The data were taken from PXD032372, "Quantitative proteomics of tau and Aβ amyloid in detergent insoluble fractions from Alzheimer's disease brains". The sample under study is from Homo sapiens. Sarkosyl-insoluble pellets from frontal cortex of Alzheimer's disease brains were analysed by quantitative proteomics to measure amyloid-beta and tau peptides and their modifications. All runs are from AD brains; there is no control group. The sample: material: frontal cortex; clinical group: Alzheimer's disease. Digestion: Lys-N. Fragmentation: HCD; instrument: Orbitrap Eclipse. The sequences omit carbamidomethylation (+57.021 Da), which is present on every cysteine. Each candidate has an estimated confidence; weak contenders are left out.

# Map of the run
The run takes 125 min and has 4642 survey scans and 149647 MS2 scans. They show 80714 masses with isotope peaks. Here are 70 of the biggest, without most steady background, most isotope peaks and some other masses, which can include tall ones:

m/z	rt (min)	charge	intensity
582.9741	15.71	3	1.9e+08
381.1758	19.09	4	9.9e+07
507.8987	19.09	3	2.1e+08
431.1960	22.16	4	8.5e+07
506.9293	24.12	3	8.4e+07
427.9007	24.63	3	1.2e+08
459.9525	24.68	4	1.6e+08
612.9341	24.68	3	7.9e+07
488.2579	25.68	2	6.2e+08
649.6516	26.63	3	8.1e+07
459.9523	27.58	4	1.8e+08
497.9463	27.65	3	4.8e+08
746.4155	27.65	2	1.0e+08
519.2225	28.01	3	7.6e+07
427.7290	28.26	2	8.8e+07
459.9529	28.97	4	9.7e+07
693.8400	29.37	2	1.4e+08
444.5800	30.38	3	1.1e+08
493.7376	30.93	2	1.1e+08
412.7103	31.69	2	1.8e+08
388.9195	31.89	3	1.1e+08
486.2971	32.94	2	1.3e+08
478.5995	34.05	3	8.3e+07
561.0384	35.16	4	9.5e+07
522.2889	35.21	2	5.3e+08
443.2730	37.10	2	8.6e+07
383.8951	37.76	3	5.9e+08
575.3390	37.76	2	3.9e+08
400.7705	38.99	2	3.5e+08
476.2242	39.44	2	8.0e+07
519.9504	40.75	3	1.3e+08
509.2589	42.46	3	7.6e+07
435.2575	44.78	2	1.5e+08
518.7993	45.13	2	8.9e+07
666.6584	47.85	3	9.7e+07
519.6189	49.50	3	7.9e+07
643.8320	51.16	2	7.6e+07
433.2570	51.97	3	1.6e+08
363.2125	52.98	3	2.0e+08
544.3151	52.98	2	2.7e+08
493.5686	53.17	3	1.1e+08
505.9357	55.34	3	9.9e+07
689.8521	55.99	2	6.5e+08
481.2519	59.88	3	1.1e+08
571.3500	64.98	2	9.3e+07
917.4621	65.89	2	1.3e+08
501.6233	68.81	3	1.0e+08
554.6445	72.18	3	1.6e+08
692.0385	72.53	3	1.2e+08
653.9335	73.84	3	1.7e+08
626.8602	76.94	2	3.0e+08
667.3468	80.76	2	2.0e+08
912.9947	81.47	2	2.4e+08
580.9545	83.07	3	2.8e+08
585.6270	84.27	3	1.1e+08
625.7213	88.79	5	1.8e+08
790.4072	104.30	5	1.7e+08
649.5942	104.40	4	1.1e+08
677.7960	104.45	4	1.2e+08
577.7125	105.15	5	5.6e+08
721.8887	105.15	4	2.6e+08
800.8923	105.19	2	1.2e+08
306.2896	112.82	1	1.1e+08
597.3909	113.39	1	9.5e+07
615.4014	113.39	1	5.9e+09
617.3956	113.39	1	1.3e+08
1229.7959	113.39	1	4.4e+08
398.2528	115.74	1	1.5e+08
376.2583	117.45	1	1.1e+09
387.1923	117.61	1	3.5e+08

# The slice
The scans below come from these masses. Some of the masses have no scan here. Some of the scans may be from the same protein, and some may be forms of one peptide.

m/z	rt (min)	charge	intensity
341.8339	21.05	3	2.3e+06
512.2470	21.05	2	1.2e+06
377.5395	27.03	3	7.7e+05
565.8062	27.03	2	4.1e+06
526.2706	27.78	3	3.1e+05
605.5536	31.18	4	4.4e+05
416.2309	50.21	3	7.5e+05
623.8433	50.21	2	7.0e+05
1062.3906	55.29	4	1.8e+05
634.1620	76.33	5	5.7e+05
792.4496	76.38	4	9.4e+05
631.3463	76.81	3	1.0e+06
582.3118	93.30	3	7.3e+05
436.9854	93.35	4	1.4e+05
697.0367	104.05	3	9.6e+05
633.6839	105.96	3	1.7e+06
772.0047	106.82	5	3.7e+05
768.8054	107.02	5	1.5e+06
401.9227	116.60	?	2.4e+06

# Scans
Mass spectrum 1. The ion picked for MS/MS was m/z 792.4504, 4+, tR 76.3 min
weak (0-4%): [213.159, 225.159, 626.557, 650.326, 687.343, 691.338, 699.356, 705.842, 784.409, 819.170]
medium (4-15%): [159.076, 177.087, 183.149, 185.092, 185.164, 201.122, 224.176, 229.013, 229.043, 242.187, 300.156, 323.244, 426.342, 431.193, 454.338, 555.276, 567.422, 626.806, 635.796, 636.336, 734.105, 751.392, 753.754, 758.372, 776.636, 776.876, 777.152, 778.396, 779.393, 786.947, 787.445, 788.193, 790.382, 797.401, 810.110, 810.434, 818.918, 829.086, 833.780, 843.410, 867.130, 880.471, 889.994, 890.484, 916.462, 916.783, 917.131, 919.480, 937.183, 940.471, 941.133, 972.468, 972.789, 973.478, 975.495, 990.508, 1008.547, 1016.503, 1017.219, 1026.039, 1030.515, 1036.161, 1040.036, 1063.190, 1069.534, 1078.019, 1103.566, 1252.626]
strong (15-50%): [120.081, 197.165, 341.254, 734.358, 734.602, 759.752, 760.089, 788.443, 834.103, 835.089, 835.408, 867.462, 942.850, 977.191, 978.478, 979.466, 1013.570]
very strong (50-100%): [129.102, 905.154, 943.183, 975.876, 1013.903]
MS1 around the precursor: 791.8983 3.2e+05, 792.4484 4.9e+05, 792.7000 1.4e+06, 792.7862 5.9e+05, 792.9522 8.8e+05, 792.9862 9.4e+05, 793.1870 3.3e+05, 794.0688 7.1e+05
Peak identities: F immonium = 120.081 | b2-18 = 224.176 | b2-17 = 225.159 | b2 = 242.187 | b3-18 = 323.244 | b3 = 341.254 | a4 = 426.342 | b4 = 454.338 | b5 = 567.422 | y13^2 = 786.947 | y13^2 iso1 = 787.445 | precursor-17^4 = 788.193 | precursor-17^4 iso1 = 788.443 | y21^3 = 810.110 | y22^3 = 833.780 | y23^3 = 867.462 | y7 = 890.484 | y24^3 = 905.154 | y25^3 = 942.850 | y25^3 iso1 = 943.183 | y26^3 = 975.876 | y17^2 = 1008.547 | y27^3 = 1013.570 | y27^3 iso1 = 1013.903
Proposed sequence: KLVIITAGARQQEGESRLNLVQRNVNIF
Match probability: 90%
From: L-lactate dehydrogenase A chain (LDHA, P00338)

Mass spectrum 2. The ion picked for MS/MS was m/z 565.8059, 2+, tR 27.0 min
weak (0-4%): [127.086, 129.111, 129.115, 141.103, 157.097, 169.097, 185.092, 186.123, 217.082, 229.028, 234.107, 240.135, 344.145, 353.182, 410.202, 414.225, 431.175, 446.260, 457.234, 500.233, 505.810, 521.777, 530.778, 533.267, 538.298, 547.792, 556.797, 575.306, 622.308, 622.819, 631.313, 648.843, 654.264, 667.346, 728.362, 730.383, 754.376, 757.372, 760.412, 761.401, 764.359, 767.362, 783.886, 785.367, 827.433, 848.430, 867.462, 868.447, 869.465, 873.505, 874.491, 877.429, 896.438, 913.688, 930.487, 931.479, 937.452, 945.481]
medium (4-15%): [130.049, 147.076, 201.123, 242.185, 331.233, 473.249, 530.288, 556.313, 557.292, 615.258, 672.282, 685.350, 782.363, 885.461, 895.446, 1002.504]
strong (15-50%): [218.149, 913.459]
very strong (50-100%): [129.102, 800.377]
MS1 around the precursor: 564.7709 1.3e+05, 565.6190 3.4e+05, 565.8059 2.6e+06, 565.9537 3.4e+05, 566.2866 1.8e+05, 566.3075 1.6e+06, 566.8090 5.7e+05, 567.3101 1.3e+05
Peak identities: PS-28 internal = 157.097 | b2-17 = 169.097 | PS internal = 185.092 | b2 = 186.123 | y2-17 = 201.123 | y2 = 218.149 | IK internal = 242.185 | y3 = 331.233 | VED internal = 344.145 | b4-17 = 353.182 | SVED internal = 431.175 | y4 = 446.260 | b5 = 457.234 | y9^2 = 473.249 | PSSVE internal = 500.233 | b6-18 = 538.298 | b6 = 556.313 | precursor-18^2 = 556.797 | precursor-17^2 = 557.292 | y5 = 575.306 | PSSVED internal = 615.258 | b7-18 = 667.346 | b7 = 685.350 | y7 = 761.401 | b8-18 = 782.363 | b8 = 800.377 | y8 = 848.430 | a9 = 885.461 | b9-18 = 895.446 | b9-17 = 896.438 | b9 = 913.459 | y9 = 945.481 | y10 = 1002.504
Proposed sequence: KGPSSVEDIKA
Match probability: 99%
From: Nucleophosmin (NPM1, P06748)

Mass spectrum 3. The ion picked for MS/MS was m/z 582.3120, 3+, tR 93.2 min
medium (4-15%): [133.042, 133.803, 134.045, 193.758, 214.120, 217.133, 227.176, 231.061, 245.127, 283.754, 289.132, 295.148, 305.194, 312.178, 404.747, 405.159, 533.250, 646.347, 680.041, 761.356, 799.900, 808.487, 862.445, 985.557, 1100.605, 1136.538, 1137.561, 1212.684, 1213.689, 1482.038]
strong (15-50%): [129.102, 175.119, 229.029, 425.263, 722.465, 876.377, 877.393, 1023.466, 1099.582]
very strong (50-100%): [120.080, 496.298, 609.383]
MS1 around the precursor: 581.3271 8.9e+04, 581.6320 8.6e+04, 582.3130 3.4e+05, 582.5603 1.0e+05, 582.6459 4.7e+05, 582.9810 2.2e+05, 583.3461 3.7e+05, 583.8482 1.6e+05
Peak identities: F immonium = 120.080 | C(cam) immonium = 133.042 | y1 = 175.119 | PF-28 internal = 217.133 | IL internal = 227.176 | DD internal = 231.061 | PF internal = 245.127 | b2 = 289.132 | y2-17 = 295.148 | y5^2 = 305.194 | y2 = 312.178 | CPF internal = 405.159 | y3 = 425.263 | y4 = 496.298 | b4 = 533.250 | y5 = 609.383 | b5 = 646.347 | y6 = 722.465 | b6 = 761.356 | y13-18^2 = 799.900 | b7 = 876.377 | b8 = 1023.466 | y9 = 1099.582 | b9 = 1136.538 | y10 = 1212.684 | y10 iso1 = 1213.689
Proposed sequence: KCPFIDDFILALHR
Match probability: 99%
From: Calcium/calmodulin-dependent protein kinase kinase 1 (CAMKK1, Q8N5S9)

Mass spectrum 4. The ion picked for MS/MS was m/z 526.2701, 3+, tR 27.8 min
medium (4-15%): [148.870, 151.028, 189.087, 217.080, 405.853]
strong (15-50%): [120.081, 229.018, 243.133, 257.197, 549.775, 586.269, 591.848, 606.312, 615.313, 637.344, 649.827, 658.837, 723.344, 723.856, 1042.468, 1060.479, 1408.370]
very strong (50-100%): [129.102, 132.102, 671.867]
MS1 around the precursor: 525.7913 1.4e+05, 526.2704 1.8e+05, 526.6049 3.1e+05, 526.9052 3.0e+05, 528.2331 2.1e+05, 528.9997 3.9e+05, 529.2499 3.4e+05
Peak identities: b2^2 = 129.102 | y1 = 132.102 | ES-28 internal = 189.087 | ES internal = 217.080 | y2-18 = 243.133 | b2 = 257.197 | b9-18^2 = 549.775 | b10-18^2 = 606.312 | b10^2 = 615.313 | b11-18^2 = 649.827 | b11^2 = 658.837 | b12^2 = 723.344
Proposed sequence: KKPTRECESLSEL
Match probability: 90%
From: Calcium/calmodulin-dependent protein kinase kinase 2 (CAMKK2, Q96RR4)

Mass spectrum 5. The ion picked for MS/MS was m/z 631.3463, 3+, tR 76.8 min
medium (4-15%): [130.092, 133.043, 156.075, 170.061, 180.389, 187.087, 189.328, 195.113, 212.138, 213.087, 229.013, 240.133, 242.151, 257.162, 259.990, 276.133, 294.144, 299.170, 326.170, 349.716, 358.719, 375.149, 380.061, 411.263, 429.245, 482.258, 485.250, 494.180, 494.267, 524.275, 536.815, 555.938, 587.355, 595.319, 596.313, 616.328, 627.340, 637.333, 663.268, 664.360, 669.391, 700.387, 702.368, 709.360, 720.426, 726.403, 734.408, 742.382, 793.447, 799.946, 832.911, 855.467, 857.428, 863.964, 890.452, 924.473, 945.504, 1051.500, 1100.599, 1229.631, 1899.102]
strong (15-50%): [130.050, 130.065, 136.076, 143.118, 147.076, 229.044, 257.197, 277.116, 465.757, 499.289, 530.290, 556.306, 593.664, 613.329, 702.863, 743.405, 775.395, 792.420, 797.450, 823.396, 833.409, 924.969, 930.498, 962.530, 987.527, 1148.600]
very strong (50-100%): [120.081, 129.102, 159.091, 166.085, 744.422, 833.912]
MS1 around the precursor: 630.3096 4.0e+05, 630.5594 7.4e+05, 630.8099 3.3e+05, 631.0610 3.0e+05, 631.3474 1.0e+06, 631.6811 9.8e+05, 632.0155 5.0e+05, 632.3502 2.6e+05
Peak identities: F immonium = 120.081 | b2^2 = 129.102 | W immonium = 159.091 | y1 = 166.085 | IQ internal = 242.151 | QK internal = 257.162 | b2 = 257.197 | y2-18 = 276.133 | y2-17 = 277.116 | y2 = 294.144 | GIQ internal = 299.170 | SADT internal = 375.149 | b8^2 = 465.757 | WGIQ internal = 485.250 | b9^2 = 494.267 | IQKE internal = 499.289 | b5 = 530.290 | b6-18 = 613.329 | y5 = 664.360 | b7-18 = 726.403 | b13-18^2 = 734.408 | b13^2 = 743.405 | b7 = 744.422 | y6-17 = 775.395 | y6 = 792.420 | b14^2 = 799.946 | b15-17^2 = 855.467 | b15^2 = 863.964 | b8 = 930.498 | y8-17 = 945.504 | y8 = 962.530 | b9 = 987.527 | b10 = 1100.599 | y9 = 1148.600
Proposed sequence: KKSADTLWGIQKELQF
Match probability: 99%
From: L-lactate dehydrogenase A chain (LDHA, P00338)

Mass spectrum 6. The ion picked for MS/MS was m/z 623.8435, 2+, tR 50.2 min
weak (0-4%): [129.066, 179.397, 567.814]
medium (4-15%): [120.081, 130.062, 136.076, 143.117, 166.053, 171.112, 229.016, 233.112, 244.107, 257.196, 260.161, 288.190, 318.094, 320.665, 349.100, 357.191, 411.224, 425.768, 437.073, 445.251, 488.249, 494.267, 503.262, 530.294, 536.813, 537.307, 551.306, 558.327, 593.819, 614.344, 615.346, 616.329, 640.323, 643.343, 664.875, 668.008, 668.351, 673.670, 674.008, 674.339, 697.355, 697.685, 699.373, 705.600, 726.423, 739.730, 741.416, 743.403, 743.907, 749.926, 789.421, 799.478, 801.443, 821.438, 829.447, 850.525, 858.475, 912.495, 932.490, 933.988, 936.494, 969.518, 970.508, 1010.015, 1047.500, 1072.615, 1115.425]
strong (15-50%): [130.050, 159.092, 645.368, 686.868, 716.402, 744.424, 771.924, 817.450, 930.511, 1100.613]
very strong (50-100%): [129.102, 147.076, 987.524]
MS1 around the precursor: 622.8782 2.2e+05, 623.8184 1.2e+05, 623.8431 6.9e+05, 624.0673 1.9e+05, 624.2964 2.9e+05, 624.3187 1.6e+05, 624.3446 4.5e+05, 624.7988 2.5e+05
Compared with scan 5, the neutral mass is about 645.34 Da lighter. The peaks in common include that scan's b2, b5, b7, b8, b9, b9^2 and b10. Shifted by that mass: that scan's y6 to 147.076 (y1 here), y9 to 503.262 (y4 here).
Peak identities: y1-18 = 129.066 | y1-17 = 130.050 | y1 = 147.076 | W immonium = 159.092 | b2 = 257.196 | y2 = 260.161 | LWG internal = 357.191 | b9^2 = 494.267 | y4 = 503.262 | b5 = 530.294 | b7-18 = 726.423 | b7 = 744.424 | b8-18 = 912.495 | b8 = 930.511 | b9-18 = 969.518 | b9-17 = 970.508 | b9 = 987.524 | a10 = 1072.615 | b10 = 1100.613
Proposed sequence: KKSADTLWGIQ
Match probability: 99%
From: L-lactate dehydrogenase A chain (LDHA, P00338)

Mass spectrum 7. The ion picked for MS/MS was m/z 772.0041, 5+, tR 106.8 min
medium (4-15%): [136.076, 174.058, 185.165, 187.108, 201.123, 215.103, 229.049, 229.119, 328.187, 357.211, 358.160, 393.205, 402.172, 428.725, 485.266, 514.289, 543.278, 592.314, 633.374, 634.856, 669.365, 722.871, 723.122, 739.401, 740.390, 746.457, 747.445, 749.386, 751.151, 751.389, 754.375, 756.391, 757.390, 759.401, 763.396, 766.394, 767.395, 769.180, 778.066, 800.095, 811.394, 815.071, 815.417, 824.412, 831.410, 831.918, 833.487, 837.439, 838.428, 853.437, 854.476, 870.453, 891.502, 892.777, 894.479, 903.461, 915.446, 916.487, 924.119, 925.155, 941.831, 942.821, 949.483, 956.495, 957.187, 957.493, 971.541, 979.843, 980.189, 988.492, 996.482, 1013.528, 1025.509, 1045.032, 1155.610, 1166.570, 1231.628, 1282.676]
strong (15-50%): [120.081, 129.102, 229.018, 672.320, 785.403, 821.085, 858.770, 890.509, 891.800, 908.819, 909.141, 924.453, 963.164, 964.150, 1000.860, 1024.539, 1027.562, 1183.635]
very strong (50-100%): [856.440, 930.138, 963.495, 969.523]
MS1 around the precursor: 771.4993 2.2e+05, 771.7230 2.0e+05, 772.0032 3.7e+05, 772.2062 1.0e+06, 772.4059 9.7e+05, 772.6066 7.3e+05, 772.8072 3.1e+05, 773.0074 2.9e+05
Peak identities: F immonium = 120.081 | VD-28 internal = 187.108 | SL internal = 201.123 | VD internal = 215.103 | DL internal = 229.119 | LVD internal = 328.187 | b3 = 357.211 | DEL internal = 358.160 | b7^2 = 393.205 | b8^2 = 428.725 | b9^2 = 485.266 | y9^2 = 514.289 | b5 = 543.278 | b11^2 = 592.314 | y5 = 633.374 | y11^2 = 634.856 | b6 = 672.320 | y6 = 746.457 | y13-17^2 = 757.390 | b7-18 = 767.395 | y20^3 = 778.066 | b7 = 785.403 | y21^3 = 821.085 | y14^2 = 831.410 | y14^2 iso1 = 831.918 | y7 = 833.487 | b8-18 = 838.428 | b8 = 856.440 | y22^3 = 858.770 | y8 = 890.509 | y23^3 = 891.800 | y16-18^2 = 915.446 | y16^2 = 924.453 | y24^3 = 930.138 | y17-64^2 = 956.495 | y25^3 = 963.164 | y25^3 iso1 = 963.495 | b9 = 969.523 | y17^2 = 988.492 | y26^3 = 1000.860 | y27^3 = 1024.539 | y9 = 1027.562 | y18^2 = 1045.032 | y10 = 1155.610 | b11 = 1183.635 | b12 = 1282.676
Proposed sequence: KDLADELALVDVIEDKLKGEMM(+15.99)DLQHGSLFLRTP
Match probability: 55%
Next best: KDLADELALVDVIEDKLKGEM(+15.99)MDLQHGSLFLRTP (prob. 45%)
The peaks do not settle the modification site.
From: L-lactate dehydrogenase A chain (LDHA, P00338)

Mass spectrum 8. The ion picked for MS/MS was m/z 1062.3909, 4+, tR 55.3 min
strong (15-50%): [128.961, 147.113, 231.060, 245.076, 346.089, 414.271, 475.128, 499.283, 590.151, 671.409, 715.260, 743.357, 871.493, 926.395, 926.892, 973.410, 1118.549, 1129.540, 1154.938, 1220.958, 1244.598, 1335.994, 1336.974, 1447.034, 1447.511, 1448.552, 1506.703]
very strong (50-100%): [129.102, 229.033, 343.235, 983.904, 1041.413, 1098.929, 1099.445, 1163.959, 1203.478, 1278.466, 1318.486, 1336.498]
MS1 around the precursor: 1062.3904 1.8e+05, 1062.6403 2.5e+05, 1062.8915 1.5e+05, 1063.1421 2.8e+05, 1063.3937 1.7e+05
Peak identities: y1-18 = 129.102 | y1 = 147.113 | DD internal = 231.060 | DE internal = 245.076 | y3 = 343.235 | DDD internal = 346.089 | y4 = 414.271 | DEDD internal = 475.128 | b5 = 499.283 | y6 = 671.409 | b13-18^2 = 715.260 | b7 = 743.357 | y8 = 871.493 | y16^2 = 926.395 | y16^2 iso1 = 926.892 | b9 = 973.410 | y17^2 = 983.904 | y18^2 = 1041.413 | y19^2 = 1098.929 | y20-17^2 = 1154.938 | b11 = 1203.478 | y21^2 = 1220.958 | y11 = 1244.598 | y22^2 = 1278.466 | b12 = 1318.486 | y23^2 = 1335.994 | y23^2 iso1 = 1336.498 | b13 = 1447.511 | y13 = 1506.703
Proposed sequence: KLAADEDDDDDDEEDDDEDDDDDDFDDEEAEEKAPVK
Match probability: 99%
From: Nucleophosmin (NPM1, P06748)

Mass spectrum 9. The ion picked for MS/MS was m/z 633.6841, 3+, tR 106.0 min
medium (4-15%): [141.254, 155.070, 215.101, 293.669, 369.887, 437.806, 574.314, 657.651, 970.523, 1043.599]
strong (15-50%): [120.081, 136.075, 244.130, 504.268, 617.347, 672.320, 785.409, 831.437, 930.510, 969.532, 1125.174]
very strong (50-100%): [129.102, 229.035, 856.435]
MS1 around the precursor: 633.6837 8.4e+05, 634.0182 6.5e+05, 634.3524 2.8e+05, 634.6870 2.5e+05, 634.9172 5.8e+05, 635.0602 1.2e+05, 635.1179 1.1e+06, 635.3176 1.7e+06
Peak identities: VD internal = 215.101 | b2 = 244.130 | y4 = 504.268 | y5 = 617.347 | b6 = 672.320 | b7 = 785.409 | y7 = 831.437 | b8 = 856.435 | y8 = 930.510 | b9 = 969.532 | y9 = 1043.599
Proposed sequence: KDLADELALVDVIEDKL
Match probability: 99%
From: L-lactate dehydrogenase A chain (LDHA, P00338)

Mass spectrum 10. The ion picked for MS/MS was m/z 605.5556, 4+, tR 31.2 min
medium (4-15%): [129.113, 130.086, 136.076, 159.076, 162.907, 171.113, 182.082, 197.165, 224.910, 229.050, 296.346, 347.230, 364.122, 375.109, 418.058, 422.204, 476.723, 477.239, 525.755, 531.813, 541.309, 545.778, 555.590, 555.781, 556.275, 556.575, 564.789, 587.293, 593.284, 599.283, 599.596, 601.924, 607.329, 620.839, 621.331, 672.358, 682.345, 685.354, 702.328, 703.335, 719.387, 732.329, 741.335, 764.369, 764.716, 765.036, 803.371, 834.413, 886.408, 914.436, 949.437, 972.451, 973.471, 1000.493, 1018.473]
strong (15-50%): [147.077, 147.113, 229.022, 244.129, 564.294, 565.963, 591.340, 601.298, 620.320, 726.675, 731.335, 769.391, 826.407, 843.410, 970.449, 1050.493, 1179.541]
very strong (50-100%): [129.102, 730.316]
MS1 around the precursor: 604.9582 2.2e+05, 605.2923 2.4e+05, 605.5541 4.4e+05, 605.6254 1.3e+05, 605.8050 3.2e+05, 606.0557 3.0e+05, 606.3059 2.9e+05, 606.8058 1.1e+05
Peak identities: y1-18 = 129.102 | R immonium = 129.113 | y1-17 = 130.086 | y1 = 147.113 | AAT internal = 244.129 | y3 = 347.230 | y9^2 = 525.755 | b11-17^2 = 555.781 | b11^2 = 564.294 | precursor-17^4 = 601.298 | b12^2 = 620.839 | b13^2 = 685.354 | y6 = 719.387 | y20^3 = 726.675 | y21^3 = 764.369 | y7 = 834.413 | y8 = 949.437 | y18^2 = 1018.473 | y9 = 1050.493 | y10 = 1179.541
Proposed sequence: KLAATGREDQGIETDDEKDSLK
Match probability: 99%
From: Rab GTPase-activating protein 1-like, isoform 10 (RABGAP1L, B7ZAP0)

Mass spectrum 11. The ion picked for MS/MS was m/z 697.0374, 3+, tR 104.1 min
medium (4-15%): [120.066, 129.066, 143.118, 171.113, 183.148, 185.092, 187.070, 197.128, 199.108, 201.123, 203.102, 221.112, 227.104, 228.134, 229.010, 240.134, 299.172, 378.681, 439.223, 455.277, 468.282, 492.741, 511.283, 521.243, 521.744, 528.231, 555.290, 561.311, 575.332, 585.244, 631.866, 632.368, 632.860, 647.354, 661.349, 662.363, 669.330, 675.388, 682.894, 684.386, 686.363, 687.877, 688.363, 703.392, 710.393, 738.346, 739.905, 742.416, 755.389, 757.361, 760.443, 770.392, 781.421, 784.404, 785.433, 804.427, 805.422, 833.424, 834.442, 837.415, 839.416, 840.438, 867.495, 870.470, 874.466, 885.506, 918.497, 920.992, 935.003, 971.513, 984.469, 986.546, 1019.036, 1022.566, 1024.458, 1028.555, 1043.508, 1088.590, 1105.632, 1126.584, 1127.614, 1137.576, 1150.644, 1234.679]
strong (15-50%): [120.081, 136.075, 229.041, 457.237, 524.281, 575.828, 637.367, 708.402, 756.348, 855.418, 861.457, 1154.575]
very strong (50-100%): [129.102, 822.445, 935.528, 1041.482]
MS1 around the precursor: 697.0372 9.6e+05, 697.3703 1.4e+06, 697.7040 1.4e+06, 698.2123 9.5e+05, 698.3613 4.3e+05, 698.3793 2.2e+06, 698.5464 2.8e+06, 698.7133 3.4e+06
Peak identities: y1 = 120.066 | F immonium = 120.081 | GL-28 internal = 143.118 | GL internal = 171.113 | b3-17^2 = 185.092 | EG internal = 187.070 | y2-18 = 203.102 | y2 = 221.112 | LN internal = 228.134 | b2-18 = 240.134 | LNA internal = 299.172 | b7^2 = 378.681 | b4-18 = 439.223 | b4 = 457.237 | b9^2 = 492.741 | b10^2 = 521.243 | b10^2 iso1 = 521.744 | y4 = 524.281 | PDSVE internal = 528.231 | y5 = 637.367 | b6 = 669.330 | y6 = 708.402 | b7-18 = 738.346 | b7 = 756.348 | y7-18 = 804.427 | y7-17 = 805.422 | y7 = 822.445 | b8-18 = 837.415 | b8 = 855.418 | b16^2 = 861.457 | y8-17 = 918.497 | b17^2 = 935.003 | y8 = 935.528 | b9 = 984.469 | b10-17 = 1024.458 | b10 = 1041.482 | y10-17 = 1088.590 | y10 = 1105.632 | b11 = 1154.575 | y11 = 1234.679
Proposed sequence: KEQAPDSVEGLLNALRFTT
Match probability: 99%
From: CYFIP-related Rac1 interactor A (CYRIA, Q9H0Q0)

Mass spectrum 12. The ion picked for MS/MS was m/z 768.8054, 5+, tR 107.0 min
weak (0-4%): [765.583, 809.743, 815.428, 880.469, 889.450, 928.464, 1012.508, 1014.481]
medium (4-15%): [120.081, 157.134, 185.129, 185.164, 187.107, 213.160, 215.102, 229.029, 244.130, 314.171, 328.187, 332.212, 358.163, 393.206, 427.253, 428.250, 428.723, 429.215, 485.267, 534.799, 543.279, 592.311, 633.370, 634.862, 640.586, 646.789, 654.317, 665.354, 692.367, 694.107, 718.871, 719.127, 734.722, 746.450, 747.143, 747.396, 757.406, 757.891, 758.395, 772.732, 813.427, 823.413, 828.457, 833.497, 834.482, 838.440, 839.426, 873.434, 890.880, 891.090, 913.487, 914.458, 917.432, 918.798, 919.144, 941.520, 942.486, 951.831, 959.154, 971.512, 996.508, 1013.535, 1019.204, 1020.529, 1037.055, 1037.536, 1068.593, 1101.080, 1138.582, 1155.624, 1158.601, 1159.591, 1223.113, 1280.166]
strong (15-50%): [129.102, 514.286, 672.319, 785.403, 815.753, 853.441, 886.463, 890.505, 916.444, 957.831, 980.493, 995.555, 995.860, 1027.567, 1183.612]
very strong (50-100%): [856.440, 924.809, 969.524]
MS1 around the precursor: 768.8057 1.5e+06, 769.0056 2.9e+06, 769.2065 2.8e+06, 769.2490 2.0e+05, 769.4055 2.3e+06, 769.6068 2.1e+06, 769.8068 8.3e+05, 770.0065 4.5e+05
Compared with scan 9, this peptide measures about 1940.96 Da heavier. Recurring here: that scan's b2, b6, b7, b8 and b9.
Peak identities: F immonium = 120.081 | LA-28 internal = 157.134 | LA internal = 185.129 | LV-28 internal = 185.164 | VD-28 internal = 187.107 | LV internal = 213.160 | VD internal = 215.102 | b2 = 244.130 | ELA internal = 314.171 | LVD internal = 328.187 | DEL internal = 358.163 | b7^2 = 393.206 | ELAL internal = 427.253 | b4 = 428.250 | b8^2 = 428.723 | b9^2 = 485.267 | y9^2 = 514.286 | b10^2 = 534.799 | b5 = 543.279 | b11^2 = 592.311 | y5 = 633.370 | y11^2 = 634.862 | b6-18 = 654.317 | b6 = 672.319 | y12^2 = 692.367 | y6 = 746.450 | a7 = 757.406 | y13^2 = 757.891 | y13^2 iso1 = 758.395 | y20^3 = 772.732 | b7 = 785.403 | y21^3 = 815.753 | y14^2 = 823.413 | y7 = 833.497 | b8-18 = 838.440 | y22^3 = 853.441 | b8 = 856.440 | y23^3 = 886.463 | y8 = 890.505 | y16^2 = 916.444 | y24^3 = 924.809 | y25^3 = 957.831 | b9 = 969.524 | y17^2 = 980.493 | y27^3 = 1019.204 | y9 = 1027.567 | b10 = 1068.593 | y19^2 = 1101.080 | y10 = 1155.624 | y20^2 = 1158.601 | b11 = 1183.612 | y21^2 = 1223.113
Proposed sequence: KDLADELALVDVIEDKLKGEMMDLQHGSLFLRTP
Match probability: 99%
From: L-lactate dehydrogenase A chain (LDHA, P00338)

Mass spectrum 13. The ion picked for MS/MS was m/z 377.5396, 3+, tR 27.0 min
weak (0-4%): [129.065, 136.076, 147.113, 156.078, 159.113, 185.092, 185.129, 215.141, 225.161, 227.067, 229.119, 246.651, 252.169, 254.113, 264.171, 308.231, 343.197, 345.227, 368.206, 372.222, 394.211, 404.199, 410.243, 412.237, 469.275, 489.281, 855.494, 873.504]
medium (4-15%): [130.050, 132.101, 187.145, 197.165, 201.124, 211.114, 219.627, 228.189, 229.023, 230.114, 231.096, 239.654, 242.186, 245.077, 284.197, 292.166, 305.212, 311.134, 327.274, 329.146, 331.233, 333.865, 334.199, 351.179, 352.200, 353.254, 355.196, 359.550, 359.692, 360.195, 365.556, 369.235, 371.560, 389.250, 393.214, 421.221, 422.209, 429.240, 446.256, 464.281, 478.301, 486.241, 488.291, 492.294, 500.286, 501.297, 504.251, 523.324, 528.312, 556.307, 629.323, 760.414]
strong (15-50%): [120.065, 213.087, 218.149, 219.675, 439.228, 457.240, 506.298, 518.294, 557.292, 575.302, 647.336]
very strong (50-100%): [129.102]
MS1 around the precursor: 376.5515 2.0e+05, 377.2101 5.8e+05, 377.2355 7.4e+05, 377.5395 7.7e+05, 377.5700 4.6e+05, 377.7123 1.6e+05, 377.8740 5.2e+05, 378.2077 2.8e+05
Same neutral mass as scan 2, in a different charge state and at about the same time. Recurring here: that scan's b5, b6, y2, y3, y4 and y5.
Peak identities: y2-17 = 201.124 | y2 = 218.149 | GPSS internal = 329.146 | y3 = 331.233 | b4-18 = 352.200 | b5-18 = 439.228 | y4 = 446.256 | b5 = 457.240 | a6 = 528.312 | b6 = 556.307 | y5-18 = 557.292 | y5 = 575.302
Proposed sequence: KGPSSVEDIKA
Match probability: 99%
From: Nucleophosmin (NPM1, P06748)

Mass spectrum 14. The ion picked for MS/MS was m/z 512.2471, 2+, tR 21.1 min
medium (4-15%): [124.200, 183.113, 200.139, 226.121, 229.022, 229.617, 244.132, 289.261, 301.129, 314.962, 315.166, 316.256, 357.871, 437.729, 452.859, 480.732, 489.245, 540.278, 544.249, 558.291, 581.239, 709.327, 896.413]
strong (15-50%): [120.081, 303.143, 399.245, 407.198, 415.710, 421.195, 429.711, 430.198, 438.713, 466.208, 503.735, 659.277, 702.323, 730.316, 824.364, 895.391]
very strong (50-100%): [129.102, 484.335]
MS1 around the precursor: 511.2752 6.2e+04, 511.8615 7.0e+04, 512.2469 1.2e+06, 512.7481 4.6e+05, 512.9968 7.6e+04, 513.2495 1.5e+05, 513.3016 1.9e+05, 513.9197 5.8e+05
Peak identities: F immonium = 120.081 | b2-17 = 183.113 | b2 = 200.139 | y2 = 303.143 | b3 = 315.166 | b7-17^2 = 421.195 | b7^2 = 429.711 | y3 = 466.208 | precursor-17^2 = 503.735 | b5-18 = 540.278 | KDYH internal = 544.249 | b5 = 558.291 | y4 = 581.239 | y5 = 709.327 | y6 = 824.364 | y7 = 895.391
Proposed sequence: KADKDYHF
Match probability: 99%
From: Nucleophosmin (NPM1, P06748)

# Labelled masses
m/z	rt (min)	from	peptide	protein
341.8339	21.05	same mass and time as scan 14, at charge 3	KADKDYHF	NPM1
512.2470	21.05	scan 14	KADKDYHF	NPM1
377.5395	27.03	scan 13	KGPSSVEDIKA	NPM1
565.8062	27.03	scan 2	KGPSSVEDIKA	NPM1
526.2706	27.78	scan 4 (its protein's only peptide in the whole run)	KKPTRECESLSEL	CAMKK2 (rests on one peptide)
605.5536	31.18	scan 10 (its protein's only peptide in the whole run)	KLAATGREDQGIETDDEKDSLK	RABGAP1L (rests on one peptide)
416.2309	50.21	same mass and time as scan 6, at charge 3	KKSADTLWGIQ	LDHA
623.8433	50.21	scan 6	KKSADTLWGIQ	LDHA
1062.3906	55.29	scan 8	KLAADEDDDDDDEEDDDEDDDDDDFDDEEAEEKAPVK	NPM1
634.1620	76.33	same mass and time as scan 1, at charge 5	KLVIITAGARQQEGESRLNLVQRNVNIF	LDHA
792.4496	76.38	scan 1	KLVIITAGARQQEGESRLNLVQRNVNIF	LDHA
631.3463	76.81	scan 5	KKSADTLWGIQKELQF	LDHA
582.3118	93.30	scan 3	KCPFIDDFILALHR	CAMKK1
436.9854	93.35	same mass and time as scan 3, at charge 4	KCPFIDDFILALHR	CAMKK1
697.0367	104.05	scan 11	KEQAPDSVEGLLNALRFTT	CYRIA
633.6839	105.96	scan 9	KDLADELALVDVIEDKL	LDHA
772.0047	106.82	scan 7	KDLADELALVDVIEDKLKGEMM(+15.99)DLQHGSLFLRTP (site uncertain)	LDHA
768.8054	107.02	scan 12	KDLADELALVDVIEDKLKGEMMDLQHGSLFLRTP	LDHA
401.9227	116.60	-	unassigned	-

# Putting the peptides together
- Scans 1, 5, 6, 7, 9 and 12: 5 peptides of L-lactate dehydrogenase A chain (LDHA, P00338). These scans cover residues 42-75, 90-117 and 317-332 of its 332 residues.
- Scans 2, 8, 13 and 14: 3 peptides of Nucleophosmin (NPM1, P06748). These scans cover residues 24-31, 157-193 and 239-249 of its 294 residues.